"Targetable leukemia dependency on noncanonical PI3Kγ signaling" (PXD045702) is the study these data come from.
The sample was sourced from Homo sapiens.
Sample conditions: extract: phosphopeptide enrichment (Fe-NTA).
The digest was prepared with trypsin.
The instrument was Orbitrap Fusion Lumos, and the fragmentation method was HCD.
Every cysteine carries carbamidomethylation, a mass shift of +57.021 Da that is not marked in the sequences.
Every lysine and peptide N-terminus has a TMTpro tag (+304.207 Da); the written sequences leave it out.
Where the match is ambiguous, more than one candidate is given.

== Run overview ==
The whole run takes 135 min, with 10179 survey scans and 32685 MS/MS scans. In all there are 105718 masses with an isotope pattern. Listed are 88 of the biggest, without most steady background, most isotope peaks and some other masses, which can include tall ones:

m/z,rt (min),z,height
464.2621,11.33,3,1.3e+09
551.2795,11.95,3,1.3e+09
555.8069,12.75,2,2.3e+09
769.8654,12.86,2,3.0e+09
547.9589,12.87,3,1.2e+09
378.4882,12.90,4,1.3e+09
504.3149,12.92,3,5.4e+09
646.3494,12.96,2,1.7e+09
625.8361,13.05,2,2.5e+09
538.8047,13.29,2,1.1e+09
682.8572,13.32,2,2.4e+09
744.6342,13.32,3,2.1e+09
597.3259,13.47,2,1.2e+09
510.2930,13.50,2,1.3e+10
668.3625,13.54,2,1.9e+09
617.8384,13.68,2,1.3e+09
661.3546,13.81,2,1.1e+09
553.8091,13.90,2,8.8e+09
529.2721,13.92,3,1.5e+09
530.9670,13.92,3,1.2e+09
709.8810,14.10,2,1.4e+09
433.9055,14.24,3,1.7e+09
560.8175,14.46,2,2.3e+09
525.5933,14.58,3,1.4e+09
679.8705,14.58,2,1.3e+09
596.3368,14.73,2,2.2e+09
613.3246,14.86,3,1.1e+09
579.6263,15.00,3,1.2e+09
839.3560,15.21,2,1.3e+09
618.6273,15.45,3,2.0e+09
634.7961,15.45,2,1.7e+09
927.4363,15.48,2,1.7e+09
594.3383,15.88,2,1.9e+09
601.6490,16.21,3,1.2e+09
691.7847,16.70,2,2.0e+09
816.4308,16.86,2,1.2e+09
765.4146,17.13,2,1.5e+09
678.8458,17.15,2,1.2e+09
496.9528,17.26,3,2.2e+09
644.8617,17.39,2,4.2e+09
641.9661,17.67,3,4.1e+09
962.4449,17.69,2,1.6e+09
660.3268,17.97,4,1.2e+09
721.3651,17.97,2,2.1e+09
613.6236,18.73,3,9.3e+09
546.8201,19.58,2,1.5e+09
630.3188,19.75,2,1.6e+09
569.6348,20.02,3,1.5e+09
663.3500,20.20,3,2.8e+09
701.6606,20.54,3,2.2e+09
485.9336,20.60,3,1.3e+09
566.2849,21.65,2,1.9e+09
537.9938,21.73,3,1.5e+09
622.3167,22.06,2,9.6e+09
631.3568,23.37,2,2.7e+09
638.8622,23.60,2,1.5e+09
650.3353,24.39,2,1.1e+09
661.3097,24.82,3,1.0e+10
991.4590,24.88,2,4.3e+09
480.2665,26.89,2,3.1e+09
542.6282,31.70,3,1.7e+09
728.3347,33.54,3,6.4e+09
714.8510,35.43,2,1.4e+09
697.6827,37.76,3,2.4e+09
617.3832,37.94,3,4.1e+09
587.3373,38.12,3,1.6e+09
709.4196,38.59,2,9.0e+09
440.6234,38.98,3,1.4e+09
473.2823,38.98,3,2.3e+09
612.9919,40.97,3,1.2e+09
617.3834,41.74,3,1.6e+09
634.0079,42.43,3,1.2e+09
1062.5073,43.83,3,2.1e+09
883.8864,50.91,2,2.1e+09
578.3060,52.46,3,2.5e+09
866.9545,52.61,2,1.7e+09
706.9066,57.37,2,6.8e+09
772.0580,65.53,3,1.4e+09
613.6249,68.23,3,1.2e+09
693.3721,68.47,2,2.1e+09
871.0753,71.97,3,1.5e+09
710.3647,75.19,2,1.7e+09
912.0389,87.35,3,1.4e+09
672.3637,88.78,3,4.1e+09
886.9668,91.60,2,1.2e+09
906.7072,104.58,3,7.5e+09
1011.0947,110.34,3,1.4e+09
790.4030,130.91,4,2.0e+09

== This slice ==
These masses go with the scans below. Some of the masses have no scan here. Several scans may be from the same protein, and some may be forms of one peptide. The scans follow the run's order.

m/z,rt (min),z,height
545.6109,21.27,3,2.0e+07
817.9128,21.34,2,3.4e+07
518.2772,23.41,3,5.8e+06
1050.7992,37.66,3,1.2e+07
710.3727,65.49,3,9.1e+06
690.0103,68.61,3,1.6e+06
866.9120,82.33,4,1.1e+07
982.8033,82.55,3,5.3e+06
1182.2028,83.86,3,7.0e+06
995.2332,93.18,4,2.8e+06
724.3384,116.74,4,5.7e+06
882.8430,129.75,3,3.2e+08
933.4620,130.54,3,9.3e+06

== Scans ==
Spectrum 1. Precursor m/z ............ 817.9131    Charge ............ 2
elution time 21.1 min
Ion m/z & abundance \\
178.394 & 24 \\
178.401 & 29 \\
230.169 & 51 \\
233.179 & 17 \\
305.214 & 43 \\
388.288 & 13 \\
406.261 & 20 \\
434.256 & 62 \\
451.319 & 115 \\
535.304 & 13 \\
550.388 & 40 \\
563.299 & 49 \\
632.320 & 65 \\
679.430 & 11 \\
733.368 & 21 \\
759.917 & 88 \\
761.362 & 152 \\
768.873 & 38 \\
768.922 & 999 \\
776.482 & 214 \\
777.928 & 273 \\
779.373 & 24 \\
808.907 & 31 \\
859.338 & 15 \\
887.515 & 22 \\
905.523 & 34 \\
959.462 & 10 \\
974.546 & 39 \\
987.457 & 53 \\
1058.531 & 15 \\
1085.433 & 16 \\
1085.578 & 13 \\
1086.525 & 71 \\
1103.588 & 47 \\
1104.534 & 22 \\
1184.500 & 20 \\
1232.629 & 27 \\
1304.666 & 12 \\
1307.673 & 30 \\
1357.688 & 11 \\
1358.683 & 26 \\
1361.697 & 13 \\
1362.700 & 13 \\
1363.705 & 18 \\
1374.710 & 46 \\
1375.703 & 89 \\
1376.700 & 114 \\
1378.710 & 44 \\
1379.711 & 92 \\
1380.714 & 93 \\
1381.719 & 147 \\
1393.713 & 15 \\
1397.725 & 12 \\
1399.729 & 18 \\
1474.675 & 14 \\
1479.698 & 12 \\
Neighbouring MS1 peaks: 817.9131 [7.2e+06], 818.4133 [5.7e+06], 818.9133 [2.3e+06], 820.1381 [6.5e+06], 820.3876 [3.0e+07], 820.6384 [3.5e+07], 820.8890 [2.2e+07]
Candidates:
#1 EES(ph)EPEVK - 99%
Peak assignments:
precursor-H3PO4²⁺: 768.922
y4: 776.482
b4-H3PO4: 761.362
y1: 451.319
b7-H3PO4: 1086.525
b3-H3PO4: 632.320
b1: 434.256
b6-H3PO4: 987.457
b2: 563.299
y7-H3PO4: 1103.588
cleaved tag: 305.214
y2: 550.388
y6-H3PO4: 974.546
y5: 905.523
precursor-H2O²⁺: 808.907
y5-H2O: 887.515
b7: 1184.500
a1: 406.261
b6: 1085.433
b4: 859.338
a2: 535.304
y3: 679.430

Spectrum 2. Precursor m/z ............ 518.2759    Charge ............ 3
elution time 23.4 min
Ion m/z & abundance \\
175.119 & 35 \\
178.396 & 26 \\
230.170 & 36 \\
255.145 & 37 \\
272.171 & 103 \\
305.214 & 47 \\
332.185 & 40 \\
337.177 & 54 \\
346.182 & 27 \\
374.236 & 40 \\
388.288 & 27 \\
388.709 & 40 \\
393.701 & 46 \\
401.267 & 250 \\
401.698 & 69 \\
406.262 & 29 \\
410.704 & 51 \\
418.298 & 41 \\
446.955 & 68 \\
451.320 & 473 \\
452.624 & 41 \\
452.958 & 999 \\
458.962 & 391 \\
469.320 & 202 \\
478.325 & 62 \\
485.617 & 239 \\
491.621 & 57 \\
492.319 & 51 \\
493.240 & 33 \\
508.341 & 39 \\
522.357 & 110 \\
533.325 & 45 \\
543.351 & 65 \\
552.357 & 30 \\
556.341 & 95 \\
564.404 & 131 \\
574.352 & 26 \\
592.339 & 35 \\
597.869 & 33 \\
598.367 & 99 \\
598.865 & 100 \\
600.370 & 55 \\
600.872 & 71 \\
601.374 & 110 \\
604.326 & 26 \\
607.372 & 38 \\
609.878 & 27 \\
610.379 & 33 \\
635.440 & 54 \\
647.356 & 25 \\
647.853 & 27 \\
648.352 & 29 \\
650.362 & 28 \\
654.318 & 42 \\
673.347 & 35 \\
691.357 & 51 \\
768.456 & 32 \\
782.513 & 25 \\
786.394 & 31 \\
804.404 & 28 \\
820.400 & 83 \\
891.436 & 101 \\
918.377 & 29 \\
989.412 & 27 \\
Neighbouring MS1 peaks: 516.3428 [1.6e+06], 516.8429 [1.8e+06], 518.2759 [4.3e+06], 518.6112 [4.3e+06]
Candidates:
#1 TES(ph)SEALK - 75%
#2 TESS(ph)EALK - 25%
The site of the modification is ambiguous.
Peak assignments (top candidate):
y1: 451.320
precursor-H3PO4³⁺: 485.617
y2: 564.404
b6-H3PO4: 891.436
b5-H3PO4: 820.400
y3: 635.440
b4-H3PO4: 691.357
cleaved tag: 305.214
y4-NH3²⁺: 374.236
b1: 406.262
b5: 918.377
b6: 989.412
b3-H3PO4: 604.326

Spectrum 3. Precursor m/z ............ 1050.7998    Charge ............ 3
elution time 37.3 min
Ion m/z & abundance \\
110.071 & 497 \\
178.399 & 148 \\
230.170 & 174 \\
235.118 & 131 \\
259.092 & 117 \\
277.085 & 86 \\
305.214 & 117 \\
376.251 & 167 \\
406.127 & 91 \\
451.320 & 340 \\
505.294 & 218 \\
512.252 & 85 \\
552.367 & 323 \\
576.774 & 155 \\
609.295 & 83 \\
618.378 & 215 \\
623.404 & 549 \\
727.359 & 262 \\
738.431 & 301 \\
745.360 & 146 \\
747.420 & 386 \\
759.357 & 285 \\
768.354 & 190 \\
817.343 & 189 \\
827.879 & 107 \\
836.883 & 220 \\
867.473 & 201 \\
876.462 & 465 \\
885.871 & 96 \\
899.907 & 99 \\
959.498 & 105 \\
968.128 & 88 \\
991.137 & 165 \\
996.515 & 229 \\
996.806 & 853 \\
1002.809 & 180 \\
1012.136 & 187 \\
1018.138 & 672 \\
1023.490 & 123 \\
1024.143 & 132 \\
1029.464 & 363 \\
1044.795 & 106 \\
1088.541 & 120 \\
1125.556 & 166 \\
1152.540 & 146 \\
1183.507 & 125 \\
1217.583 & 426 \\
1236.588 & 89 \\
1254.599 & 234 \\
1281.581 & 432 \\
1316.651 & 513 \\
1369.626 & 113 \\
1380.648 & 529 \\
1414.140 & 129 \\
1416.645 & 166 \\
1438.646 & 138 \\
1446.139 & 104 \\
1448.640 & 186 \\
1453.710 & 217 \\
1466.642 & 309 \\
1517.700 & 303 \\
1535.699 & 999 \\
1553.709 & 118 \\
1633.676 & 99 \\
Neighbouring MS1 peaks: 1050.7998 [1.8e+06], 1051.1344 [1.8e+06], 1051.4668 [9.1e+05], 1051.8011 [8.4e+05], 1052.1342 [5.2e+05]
Candidates:
#1 AELEEM(ox)EEVHPS(ph)DEEEEDATK - 99%
Peak assignments:
y11-H3PO4: 1535.699
precursor-H3PO4³⁺: 1018.138
y3: 623.404
b9: 1380.648
b9-CH4SO: 1316.651
immonium H: 110.071
b5: 876.462
b8: 1281.581
b8-CH4SO: 1217.583
b4: 747.420
precursor-CH4SO³⁺: 1029.464
y1: 451.320
y2: 552.367
b10: 1517.700
y4: 738.431
b10²⁺: 759.357
y8: 1254.599
y6: 996.515
y12-H3PO4²⁺: 836.883
b2: 505.294
b10-CH4SO: 1453.710
b3: 618.378
y5: 867.473
y11-H3PO4²⁺: 768.354
y11²⁺: 817.343
b1: 376.251
y7: 1125.556
b7: 1152.540
y10-H3PO4: 1438.646
internal-HP: 235.118
b6: 1023.490
b7-CH4SO: 1088.541
internal-EE: 259.092
cleaved tag: 305.214
y9: 1369.626
precursor-H2O³⁺: 1044.795
b6-CH4SO: 959.498
y11: 1633.676
b13-H3PO4²⁺: 899.907
y12²⁺: 885.871
internal-EEM(ox): 406.127
y8-H2O: 1236.588
internal-EM(ox): 277.085

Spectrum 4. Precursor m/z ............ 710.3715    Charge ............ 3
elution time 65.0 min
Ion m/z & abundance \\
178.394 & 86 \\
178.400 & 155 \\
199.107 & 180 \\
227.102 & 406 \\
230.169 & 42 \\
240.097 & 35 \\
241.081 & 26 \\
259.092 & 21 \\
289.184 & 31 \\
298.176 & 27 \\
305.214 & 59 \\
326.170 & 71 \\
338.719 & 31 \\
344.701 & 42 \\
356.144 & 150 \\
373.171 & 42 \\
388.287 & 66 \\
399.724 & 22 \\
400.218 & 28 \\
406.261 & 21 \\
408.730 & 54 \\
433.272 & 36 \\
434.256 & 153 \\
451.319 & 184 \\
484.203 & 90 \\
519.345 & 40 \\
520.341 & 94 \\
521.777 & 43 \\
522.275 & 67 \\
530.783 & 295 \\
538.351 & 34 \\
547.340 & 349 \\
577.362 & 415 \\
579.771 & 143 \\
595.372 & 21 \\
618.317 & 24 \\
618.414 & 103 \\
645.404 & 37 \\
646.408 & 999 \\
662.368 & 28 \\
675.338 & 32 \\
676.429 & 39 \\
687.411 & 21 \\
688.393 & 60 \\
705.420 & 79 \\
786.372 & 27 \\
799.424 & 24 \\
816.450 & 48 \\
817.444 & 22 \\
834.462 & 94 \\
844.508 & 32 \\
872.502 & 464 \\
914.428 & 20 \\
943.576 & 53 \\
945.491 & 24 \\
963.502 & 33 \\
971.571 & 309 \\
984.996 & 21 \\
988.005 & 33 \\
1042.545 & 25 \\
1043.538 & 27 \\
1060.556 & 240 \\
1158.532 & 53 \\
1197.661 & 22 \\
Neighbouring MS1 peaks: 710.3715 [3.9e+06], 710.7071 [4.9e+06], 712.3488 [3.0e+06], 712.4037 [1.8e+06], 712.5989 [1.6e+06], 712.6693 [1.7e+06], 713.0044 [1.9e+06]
Candidates:
#1 ELVPEVPEEQGS(ph)K - 99%
Peak assignments:
b3: 646.408
b5: 872.502
y3-H3PO4: 577.362
internal-PE: 227.102
b2: 547.340
b6: 971.571
y7-H3PO4²⁺: 530.783
y7-H3PO4: 1060.556
y1: 451.319
internal-PE-CO: 199.107
b1: 434.256
internal-PEE: 356.144
y7²⁺: 579.771
a3: 618.414
y2-H3PO4: 520.341
y5-H3PO4: 834.462
internal-PEEQ: 484.203
y4-H3PO4: 705.420
internal-VPE: 326.170
cleaved tag: 305.214
y7: 1158.532
a6: 943.576
a2: 519.345
y6-H3PO4: 963.502
y3: 675.338
a5: 844.508
y3-H3PO4²⁺: 289.184
y4-NH3: 786.372
internal-EE-H2O: 241.081
y2: 618.317
b8: 1197.661
a1: 406.261
internal-EE: 259.092
y5-H2O: 914.428

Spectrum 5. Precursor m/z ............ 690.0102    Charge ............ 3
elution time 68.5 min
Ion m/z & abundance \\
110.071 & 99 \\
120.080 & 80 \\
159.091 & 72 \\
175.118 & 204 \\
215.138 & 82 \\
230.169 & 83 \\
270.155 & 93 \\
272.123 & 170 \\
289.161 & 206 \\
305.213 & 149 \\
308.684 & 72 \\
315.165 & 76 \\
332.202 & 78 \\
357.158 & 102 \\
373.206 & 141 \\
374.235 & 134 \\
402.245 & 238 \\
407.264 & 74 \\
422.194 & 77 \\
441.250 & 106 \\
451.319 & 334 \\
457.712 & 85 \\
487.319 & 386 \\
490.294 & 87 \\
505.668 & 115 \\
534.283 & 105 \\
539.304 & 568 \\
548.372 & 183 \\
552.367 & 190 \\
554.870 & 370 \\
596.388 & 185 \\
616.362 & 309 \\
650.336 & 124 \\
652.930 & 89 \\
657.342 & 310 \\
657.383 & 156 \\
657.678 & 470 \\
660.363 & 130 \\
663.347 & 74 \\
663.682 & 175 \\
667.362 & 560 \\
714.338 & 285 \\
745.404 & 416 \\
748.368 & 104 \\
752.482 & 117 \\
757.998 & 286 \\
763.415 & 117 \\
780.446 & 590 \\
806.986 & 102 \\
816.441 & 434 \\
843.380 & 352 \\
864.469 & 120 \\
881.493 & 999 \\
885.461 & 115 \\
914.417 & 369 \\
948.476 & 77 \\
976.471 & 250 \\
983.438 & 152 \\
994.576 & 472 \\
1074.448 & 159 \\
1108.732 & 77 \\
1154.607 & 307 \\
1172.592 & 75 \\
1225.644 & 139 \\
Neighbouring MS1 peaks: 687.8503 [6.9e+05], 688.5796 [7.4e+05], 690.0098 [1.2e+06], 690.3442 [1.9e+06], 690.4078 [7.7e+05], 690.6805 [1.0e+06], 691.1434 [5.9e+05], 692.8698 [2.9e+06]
Candidates:
#1 S(ph)IEEACLTLQHLNR - 99%
Peak assignments:
y7: 881.493
y6: 780.446
y4: 539.304
y5: 667.362
y8: 994.576
b5-H3PO4: 816.441
b4-H3PO4: 745.404
b2-H3PO4: 487.319
b5: 914.417
b4: 843.380
b3-H3PO4: 616.362
y9: 1154.607
b3: 714.338
b6-H3PO4: 976.471
y3: 402.245
y2: 289.161
y1: 175.118
b6: 1074.448
cleaved tag: 305.213
y10: 1225.644
y5-NH3: 650.336
y7-NH3: 864.469
y6-NH3: 763.415
y7²⁺: 441.250
immonium H: 110.071
y4²⁺: 270.155
internal-LT: 215.138

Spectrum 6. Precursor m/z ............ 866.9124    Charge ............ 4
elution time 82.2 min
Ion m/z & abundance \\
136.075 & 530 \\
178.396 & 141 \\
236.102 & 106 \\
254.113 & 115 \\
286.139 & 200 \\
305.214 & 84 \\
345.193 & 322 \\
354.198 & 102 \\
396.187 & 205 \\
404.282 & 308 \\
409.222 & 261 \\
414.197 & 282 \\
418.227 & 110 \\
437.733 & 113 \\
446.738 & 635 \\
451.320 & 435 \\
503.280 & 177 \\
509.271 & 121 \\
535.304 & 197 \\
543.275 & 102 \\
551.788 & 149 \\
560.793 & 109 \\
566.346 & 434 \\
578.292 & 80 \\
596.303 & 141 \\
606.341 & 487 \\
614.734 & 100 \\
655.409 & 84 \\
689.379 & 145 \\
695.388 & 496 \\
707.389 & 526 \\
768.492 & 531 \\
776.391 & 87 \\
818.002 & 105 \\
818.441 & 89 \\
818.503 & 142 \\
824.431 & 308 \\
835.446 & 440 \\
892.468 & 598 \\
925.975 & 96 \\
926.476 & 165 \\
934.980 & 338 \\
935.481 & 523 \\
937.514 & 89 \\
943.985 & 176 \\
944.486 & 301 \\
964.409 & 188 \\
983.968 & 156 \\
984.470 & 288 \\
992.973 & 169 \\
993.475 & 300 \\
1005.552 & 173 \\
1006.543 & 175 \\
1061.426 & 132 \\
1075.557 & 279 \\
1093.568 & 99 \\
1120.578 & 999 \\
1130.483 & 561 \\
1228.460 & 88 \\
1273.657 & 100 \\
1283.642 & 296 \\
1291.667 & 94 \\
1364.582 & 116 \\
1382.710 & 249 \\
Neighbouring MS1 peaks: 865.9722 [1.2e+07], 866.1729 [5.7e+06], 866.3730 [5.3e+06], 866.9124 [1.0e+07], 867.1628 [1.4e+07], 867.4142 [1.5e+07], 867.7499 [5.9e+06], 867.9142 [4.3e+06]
Candidates:
#1 TEATQGLDYVPSAGTIS(ph)PTSS(ph)LEEDK - 60%
#2 TEATQGLDYVPS(ph)AGTISPTSS(ph)LEEDK - 15%
#3 TEATQGLDYVPSAGTIS(ph)PTS(ph)SLEEDK - 10%
#4 TEATQGLDYVPSAGT(ph)ISPTSS(ph)LEEDK - 5%
The site of the modification is ambiguous.
Peak assignments (top candidate):
b8: 1120.578
b6: 892.468
immonium Y: 136.075
b4: 707.389
y3: 695.388
b3: 606.341
b5: 835.446
y1: 451.320
y2: 566.346
y4: 824.431
y16-H3PO4²⁺ M+1: 993.475
b9: 1283.642
internal-QGLD: 414.197
b10: 1382.710
internal-GLD: 286.139
b2: 535.304
y6-H3PO4: 1006.543
b7: 1005.552
y16-H3PO4²⁺: 992.973
b4-H2O: 689.379
y7-H3PO4: 1093.568
y9-H3PO4: 1291.667
y5: 937.514
cleaved tag: 305.214

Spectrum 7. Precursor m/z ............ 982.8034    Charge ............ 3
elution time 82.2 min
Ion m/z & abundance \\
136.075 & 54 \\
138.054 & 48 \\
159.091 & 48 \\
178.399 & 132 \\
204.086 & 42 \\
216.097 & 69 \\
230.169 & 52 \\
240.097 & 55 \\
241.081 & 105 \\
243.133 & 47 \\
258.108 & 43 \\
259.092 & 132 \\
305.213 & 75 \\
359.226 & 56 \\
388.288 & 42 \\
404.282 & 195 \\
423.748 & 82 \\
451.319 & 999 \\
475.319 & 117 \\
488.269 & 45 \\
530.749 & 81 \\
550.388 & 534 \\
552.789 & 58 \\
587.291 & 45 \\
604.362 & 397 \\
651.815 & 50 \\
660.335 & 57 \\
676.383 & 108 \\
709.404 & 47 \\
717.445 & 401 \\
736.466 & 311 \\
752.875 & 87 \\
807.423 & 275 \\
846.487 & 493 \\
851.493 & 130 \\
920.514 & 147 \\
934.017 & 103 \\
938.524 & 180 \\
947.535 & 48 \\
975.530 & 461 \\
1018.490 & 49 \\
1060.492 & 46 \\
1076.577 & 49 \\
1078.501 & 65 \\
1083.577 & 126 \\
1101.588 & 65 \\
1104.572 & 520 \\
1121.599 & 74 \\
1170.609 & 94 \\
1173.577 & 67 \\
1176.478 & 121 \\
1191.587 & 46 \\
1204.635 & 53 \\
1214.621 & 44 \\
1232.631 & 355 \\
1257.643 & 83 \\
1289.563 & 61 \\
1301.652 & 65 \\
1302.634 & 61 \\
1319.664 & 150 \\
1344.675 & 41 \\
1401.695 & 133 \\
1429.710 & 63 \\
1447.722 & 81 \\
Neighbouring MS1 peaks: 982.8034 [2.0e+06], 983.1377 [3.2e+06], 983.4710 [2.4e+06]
Candidates:
#1 VAELEEEQSQGSSS(ph)YSDWVK - 50%
#2 VAELEEEQSQGSSSYS(ph)DWVK - 40%
#3 VAELEEEQSQGSS(ph)SYSDWVK - 10%
The site of the modification is ambiguous.
Peak assignments (top candidate):
y1: 451.319
y2: 550.388
b7: 1104.572
b5: 846.487
b6: 975.530
b4: 717.445
b3: 604.362
b8: 1232.631
y3: 736.466
b1: 404.282
y5: 938.524
b9: 1319.664
y5-H2O: 920.514
y10-H3PO4: 1401.695
internal-EE: 259.092
y4: 851.493
y6-H2O: 1083.577
b2: 475.319
internal-EE-H2O: 241.081
y7-H3PO4: 1170.609
y8-H3PO4: 1257.643
b10: 1447.722
cleaved tag: 305.213
internal-QS: 216.097
y6: 1101.588
b9-H2O: 1301.652
b10-H2O: 1429.710
b9-NH3: 1302.634
internal-EQ-H2O: 240.097
immonium Y: 136.075
a8: 1204.635
a7: 1076.577
immonium W: 159.091
a6: 947.535
internal-EL: 243.133
b8-H2O: 1214.621
internal-EQ: 258.108
y9-H3PO4: 1344.675

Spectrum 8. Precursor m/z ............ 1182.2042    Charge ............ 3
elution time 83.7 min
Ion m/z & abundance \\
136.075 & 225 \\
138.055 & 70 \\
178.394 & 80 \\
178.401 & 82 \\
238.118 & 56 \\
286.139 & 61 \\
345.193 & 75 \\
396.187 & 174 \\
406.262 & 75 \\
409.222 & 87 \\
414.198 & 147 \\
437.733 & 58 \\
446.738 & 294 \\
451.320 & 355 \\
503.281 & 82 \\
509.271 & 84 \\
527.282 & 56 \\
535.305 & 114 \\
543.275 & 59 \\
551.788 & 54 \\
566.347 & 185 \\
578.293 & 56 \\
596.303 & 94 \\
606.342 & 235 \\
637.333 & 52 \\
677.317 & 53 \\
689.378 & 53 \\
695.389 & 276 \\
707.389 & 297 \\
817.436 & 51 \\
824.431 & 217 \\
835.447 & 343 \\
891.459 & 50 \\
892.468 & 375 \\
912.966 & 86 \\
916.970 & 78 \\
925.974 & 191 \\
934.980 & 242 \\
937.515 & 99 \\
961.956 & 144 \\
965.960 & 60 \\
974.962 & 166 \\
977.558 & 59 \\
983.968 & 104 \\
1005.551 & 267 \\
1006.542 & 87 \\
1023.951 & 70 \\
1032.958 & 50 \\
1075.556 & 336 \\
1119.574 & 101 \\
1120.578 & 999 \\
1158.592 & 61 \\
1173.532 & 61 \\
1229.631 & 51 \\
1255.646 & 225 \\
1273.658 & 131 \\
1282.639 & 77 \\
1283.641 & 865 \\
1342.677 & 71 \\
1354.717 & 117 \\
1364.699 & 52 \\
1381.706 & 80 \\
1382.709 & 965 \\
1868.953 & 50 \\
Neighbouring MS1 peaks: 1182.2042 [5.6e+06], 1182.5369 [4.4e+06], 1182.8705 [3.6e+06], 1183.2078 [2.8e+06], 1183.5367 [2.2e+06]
Candidates:
#1 TEATQGLDYVPSAGTIS(ph)PTS(ph)S(ph)LEEDK - 60%
#2 TEATQGLDYVPS(ph)AGTISPTS(ph)S(ph)LEEDK - 10%
#3 TEATQGLDYVPSAGTISPT(ph)S(ph)S(ph)LEEDK - 10%
#4 TEATQGLDYVPSAGT(ph)ISPTS(ph)S(ph)LEEDK - 5%
The site of the modification is ambiguous.
Peak assignments (top candidate):
b8: 1120.578
b10: 1382.709
b9: 1283.641
b6: 892.468
y1: 451.320
b5: 835.447
b4: 707.389
y3: 695.389
b7: 1005.551
b3: 606.342
a9: 1255.646
immonium Y: 136.075
y4: 824.431
y2: 566.347
internal-QGLD: 414.198
a10: 1354.717
b2: 535.305
y5: 937.515
y6-H3PO4: 1006.542
b1: 406.262
y7-H3PO4: 1173.532
internal-GLD: 286.139
a7: 977.558
internal-PSAGTI: 527.282
b4-H2O: 689.378
b10-H2O: 1364.699
b5-H2O: 817.436
y16-H3PO4²⁺: 1032.958

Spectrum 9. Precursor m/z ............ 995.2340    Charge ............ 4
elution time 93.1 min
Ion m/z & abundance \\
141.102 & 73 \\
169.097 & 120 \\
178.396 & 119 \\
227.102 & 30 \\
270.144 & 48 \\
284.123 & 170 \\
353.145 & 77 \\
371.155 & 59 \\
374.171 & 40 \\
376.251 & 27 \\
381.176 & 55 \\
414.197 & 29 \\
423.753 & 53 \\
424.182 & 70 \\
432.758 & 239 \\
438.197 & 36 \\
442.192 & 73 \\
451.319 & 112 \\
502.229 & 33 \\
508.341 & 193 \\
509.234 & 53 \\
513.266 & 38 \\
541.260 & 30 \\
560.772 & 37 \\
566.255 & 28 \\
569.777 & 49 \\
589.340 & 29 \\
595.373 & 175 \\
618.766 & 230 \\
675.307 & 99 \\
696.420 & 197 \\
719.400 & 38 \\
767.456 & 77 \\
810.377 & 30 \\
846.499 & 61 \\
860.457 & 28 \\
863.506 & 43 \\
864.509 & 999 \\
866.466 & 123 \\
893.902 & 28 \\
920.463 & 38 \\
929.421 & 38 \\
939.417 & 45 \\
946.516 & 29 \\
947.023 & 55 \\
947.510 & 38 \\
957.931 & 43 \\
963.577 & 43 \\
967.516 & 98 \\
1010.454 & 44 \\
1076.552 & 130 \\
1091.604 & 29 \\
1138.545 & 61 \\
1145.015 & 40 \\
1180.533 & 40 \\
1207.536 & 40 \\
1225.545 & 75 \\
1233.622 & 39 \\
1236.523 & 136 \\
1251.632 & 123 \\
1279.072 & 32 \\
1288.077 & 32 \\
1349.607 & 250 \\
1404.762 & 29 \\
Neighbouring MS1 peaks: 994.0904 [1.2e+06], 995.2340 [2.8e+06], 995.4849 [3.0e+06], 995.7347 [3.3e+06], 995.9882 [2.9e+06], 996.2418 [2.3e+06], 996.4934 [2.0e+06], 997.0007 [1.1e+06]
Candidates:
#1 FHTS(ph)TYDLPGPEGAGPFEASQPADSAVPATSGK - 50%
#2 FHTST(ph)YDLPGPEGAGPFEASQPADSAVPATSGK - 20%
#3 FHT(ph)STYDLPGPEGAGPFEASQPADSAVPATSGK - 20%
The site of the modification is ambiguous.
Peak assignments (top candidate):
y6: 864.509
b8: 1349.607
y6²⁺: 432.758
b7²⁺: 618.766
y4: 696.420
y2: 508.341
y3: 595.373
internal-GPE: 284.123
b7: 1236.523
b8-H3PO4: 1251.632
internal-PA: 169.097
y1: 451.319
b8²⁺: 675.307
y5: 767.456
internal-PADSA: 442.192
internal-PA-CO: 141.102
b7-H3PO4: 1138.545
y6-H2O: 846.499
internal-PADS: 371.155
internal-PGPE: 381.176
y6-H2O²⁺: 423.753
internal-PGPEGA: 509.234
b7-H3PO4²⁺: 569.777
internal-PAT: 270.144
b15²⁺: 957.931
y7: 963.577
internal-PFE: 374.171
b14²⁺: 929.421
internal-PGPEG: 438.197
b21-NH3²⁺: 1279.072
internal-PADSAV: 541.260
internal-PE: 227.102
b2: 589.340
internal-PATSG: 414.197
y12: 1404.762
b5-H3PO4: 860.457
b13²⁺: 893.902

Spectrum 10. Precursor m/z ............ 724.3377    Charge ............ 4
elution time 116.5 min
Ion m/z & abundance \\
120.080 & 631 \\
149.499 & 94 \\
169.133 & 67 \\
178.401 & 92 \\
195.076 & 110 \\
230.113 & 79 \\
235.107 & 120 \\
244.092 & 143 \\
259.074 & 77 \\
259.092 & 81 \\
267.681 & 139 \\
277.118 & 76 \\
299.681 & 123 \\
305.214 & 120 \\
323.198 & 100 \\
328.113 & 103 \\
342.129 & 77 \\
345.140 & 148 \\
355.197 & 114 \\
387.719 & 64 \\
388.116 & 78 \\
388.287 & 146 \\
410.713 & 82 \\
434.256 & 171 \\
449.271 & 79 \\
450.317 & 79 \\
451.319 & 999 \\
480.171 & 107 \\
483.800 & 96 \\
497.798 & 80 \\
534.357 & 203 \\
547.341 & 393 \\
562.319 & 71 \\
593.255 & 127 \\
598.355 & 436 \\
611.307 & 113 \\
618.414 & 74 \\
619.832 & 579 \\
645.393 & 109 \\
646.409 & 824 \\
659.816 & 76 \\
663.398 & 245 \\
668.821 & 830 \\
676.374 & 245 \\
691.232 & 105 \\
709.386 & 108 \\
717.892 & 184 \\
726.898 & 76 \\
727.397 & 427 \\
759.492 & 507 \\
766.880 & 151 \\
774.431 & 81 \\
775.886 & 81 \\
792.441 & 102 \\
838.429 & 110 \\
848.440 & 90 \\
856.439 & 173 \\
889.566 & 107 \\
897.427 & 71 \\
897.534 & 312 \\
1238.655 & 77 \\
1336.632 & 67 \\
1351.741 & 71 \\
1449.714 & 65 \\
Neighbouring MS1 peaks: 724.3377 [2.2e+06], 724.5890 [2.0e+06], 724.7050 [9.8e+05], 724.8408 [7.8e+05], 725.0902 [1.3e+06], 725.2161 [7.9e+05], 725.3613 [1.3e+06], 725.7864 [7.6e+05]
Candidates:
#1 ELVLS(ph)S(ph)PEDLTQDFEEM(ox)K - 99%
Peak assignments:
y1: 451.319
b3: 646.409
immonium F: 120.080
b4: 759.492
y2: 598.355
y3: 727.397
b2: 547.341
y3-CH4SO: 663.398
y2-CH4SO: 534.357
y4: 856.439
b1: 434.256
internal-TQD: 345.140
internal-QD: 244.092
y2-CH4SO²⁺: 267.681
y2²⁺: 299.681
cleaved tag: 305.214
y3-H2O²⁺: 355.197
y4-H2O: 838.429
y3-H2O: 709.386
y4-CH4SO: 792.441
internal-EE: 259.092
internal-TQ: 230.113
internal-PED: 342.129
internal-FE: 277.118
a3: 618.414
b9-H3PO4: 1336.632
b10-H3PO4: 1449.714

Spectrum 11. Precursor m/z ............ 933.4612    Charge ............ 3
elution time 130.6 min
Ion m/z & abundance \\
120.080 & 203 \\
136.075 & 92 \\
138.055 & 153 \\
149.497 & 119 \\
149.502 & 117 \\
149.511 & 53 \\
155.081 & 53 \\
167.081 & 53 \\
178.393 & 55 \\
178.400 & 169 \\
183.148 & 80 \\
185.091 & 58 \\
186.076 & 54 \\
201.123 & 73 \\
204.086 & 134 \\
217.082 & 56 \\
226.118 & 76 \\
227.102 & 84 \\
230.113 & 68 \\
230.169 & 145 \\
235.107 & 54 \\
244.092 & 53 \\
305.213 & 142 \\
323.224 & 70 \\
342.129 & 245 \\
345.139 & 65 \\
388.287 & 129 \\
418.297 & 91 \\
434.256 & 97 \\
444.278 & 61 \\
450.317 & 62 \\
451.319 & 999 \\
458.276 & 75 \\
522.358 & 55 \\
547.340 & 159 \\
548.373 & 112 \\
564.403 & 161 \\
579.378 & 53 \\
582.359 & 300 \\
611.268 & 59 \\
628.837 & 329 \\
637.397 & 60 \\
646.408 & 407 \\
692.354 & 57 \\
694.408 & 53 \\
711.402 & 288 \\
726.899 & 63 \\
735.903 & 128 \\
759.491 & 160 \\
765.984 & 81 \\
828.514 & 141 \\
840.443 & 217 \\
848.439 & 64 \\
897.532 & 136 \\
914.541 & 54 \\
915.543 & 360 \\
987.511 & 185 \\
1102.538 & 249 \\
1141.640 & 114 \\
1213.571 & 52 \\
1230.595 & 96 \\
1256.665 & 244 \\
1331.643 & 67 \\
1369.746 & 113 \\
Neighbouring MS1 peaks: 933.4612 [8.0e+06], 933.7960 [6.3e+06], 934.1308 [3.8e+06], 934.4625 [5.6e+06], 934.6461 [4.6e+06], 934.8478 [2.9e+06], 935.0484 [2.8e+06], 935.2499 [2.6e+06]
Against scan 10, this peptide measures about 95.96 Da lighter. Recurring here: scan 10's b1, b2, b3, b4 and y1.
Candidates:
#1 ELVLSS(ph)PEDLTQDFEEMK - 60%
#2 ELVLS(ph)SPEDLTQDFEEMK - 40%
The site of the modification is ambiguous.
Peak assignments (top candidate):
y1: 451.319
b3: 646.408
b6-H3PO4: 915.543
y2: 582.359
y3: 711.402
y6: 1102.538
internal-PED: 342.129
b9-H3PO4: 1256.665
y4: 840.443
immonium F: 120.080
y5: 987.511
b4: 759.491
b2: 547.340
cleaved tag: 305.213
b5-H2O: 828.514
b8-H3PO4: 1141.640
b10-H3PO4: 1369.746
b1: 434.256
y7: 1230.595
internal-PE: 227.102
internal-LS: 201.123
internal-TQ: 230.113
y8: 1331.643
internal-TQD: 345.139
internal-QD: 244.092
y7-NH3: 1213.571

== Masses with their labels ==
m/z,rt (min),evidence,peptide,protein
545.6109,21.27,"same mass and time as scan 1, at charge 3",EES(ph)EPEVK,MAP1A
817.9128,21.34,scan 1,EES(ph)EPEVK,MAP1A
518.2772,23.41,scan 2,TES(ph)SEALK (site uncertain),MAP1A
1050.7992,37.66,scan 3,AELEEM(ox)EEVHPS(ph)DEEEEDATK,MAP1A
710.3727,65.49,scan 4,ELVPEVPEEQGS(ph)K,MAP1A
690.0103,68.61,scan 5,S(ph)IEEACLTLQHLNR,MAP1A
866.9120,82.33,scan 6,TEATQGLDYVPSAGTIS(ph)PTSS(ph)LEEDK (site uncertain),MAP1A
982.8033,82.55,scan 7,VAELEEEQSQGSSS(ph)YSDWVK (site uncertain),MAP1A
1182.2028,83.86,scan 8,TEATQGLDYVPSAGTIS(ph)PTS(ph)S(ph)LEEDK (site uncertain),MAP1A
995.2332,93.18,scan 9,FHTS(ph)TYDLPGPEGAGPFEASQPADSAVPATSGK (site uncertain),MAP1A
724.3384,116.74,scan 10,ELVLS(ph)S(ph)PEDLTQDFEEM(ox)K,MAP1A
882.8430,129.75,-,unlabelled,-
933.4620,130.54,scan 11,ELVLSS(ph)PEDLTQDFEEMK (site uncertain),MAP1A

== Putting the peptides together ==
- Scans 1, 2, 3, 4, 5, 6, 7, 8, 9, 10 and 11: 9 peptides of Microtubule-associated protein 1A (MAP1A, P78559). These scans cover residues 106-125, 155-168, 382-389, 522-539, 594-606, 642-649, 656-676, 768-800 and 880-905 of its 2803 residues.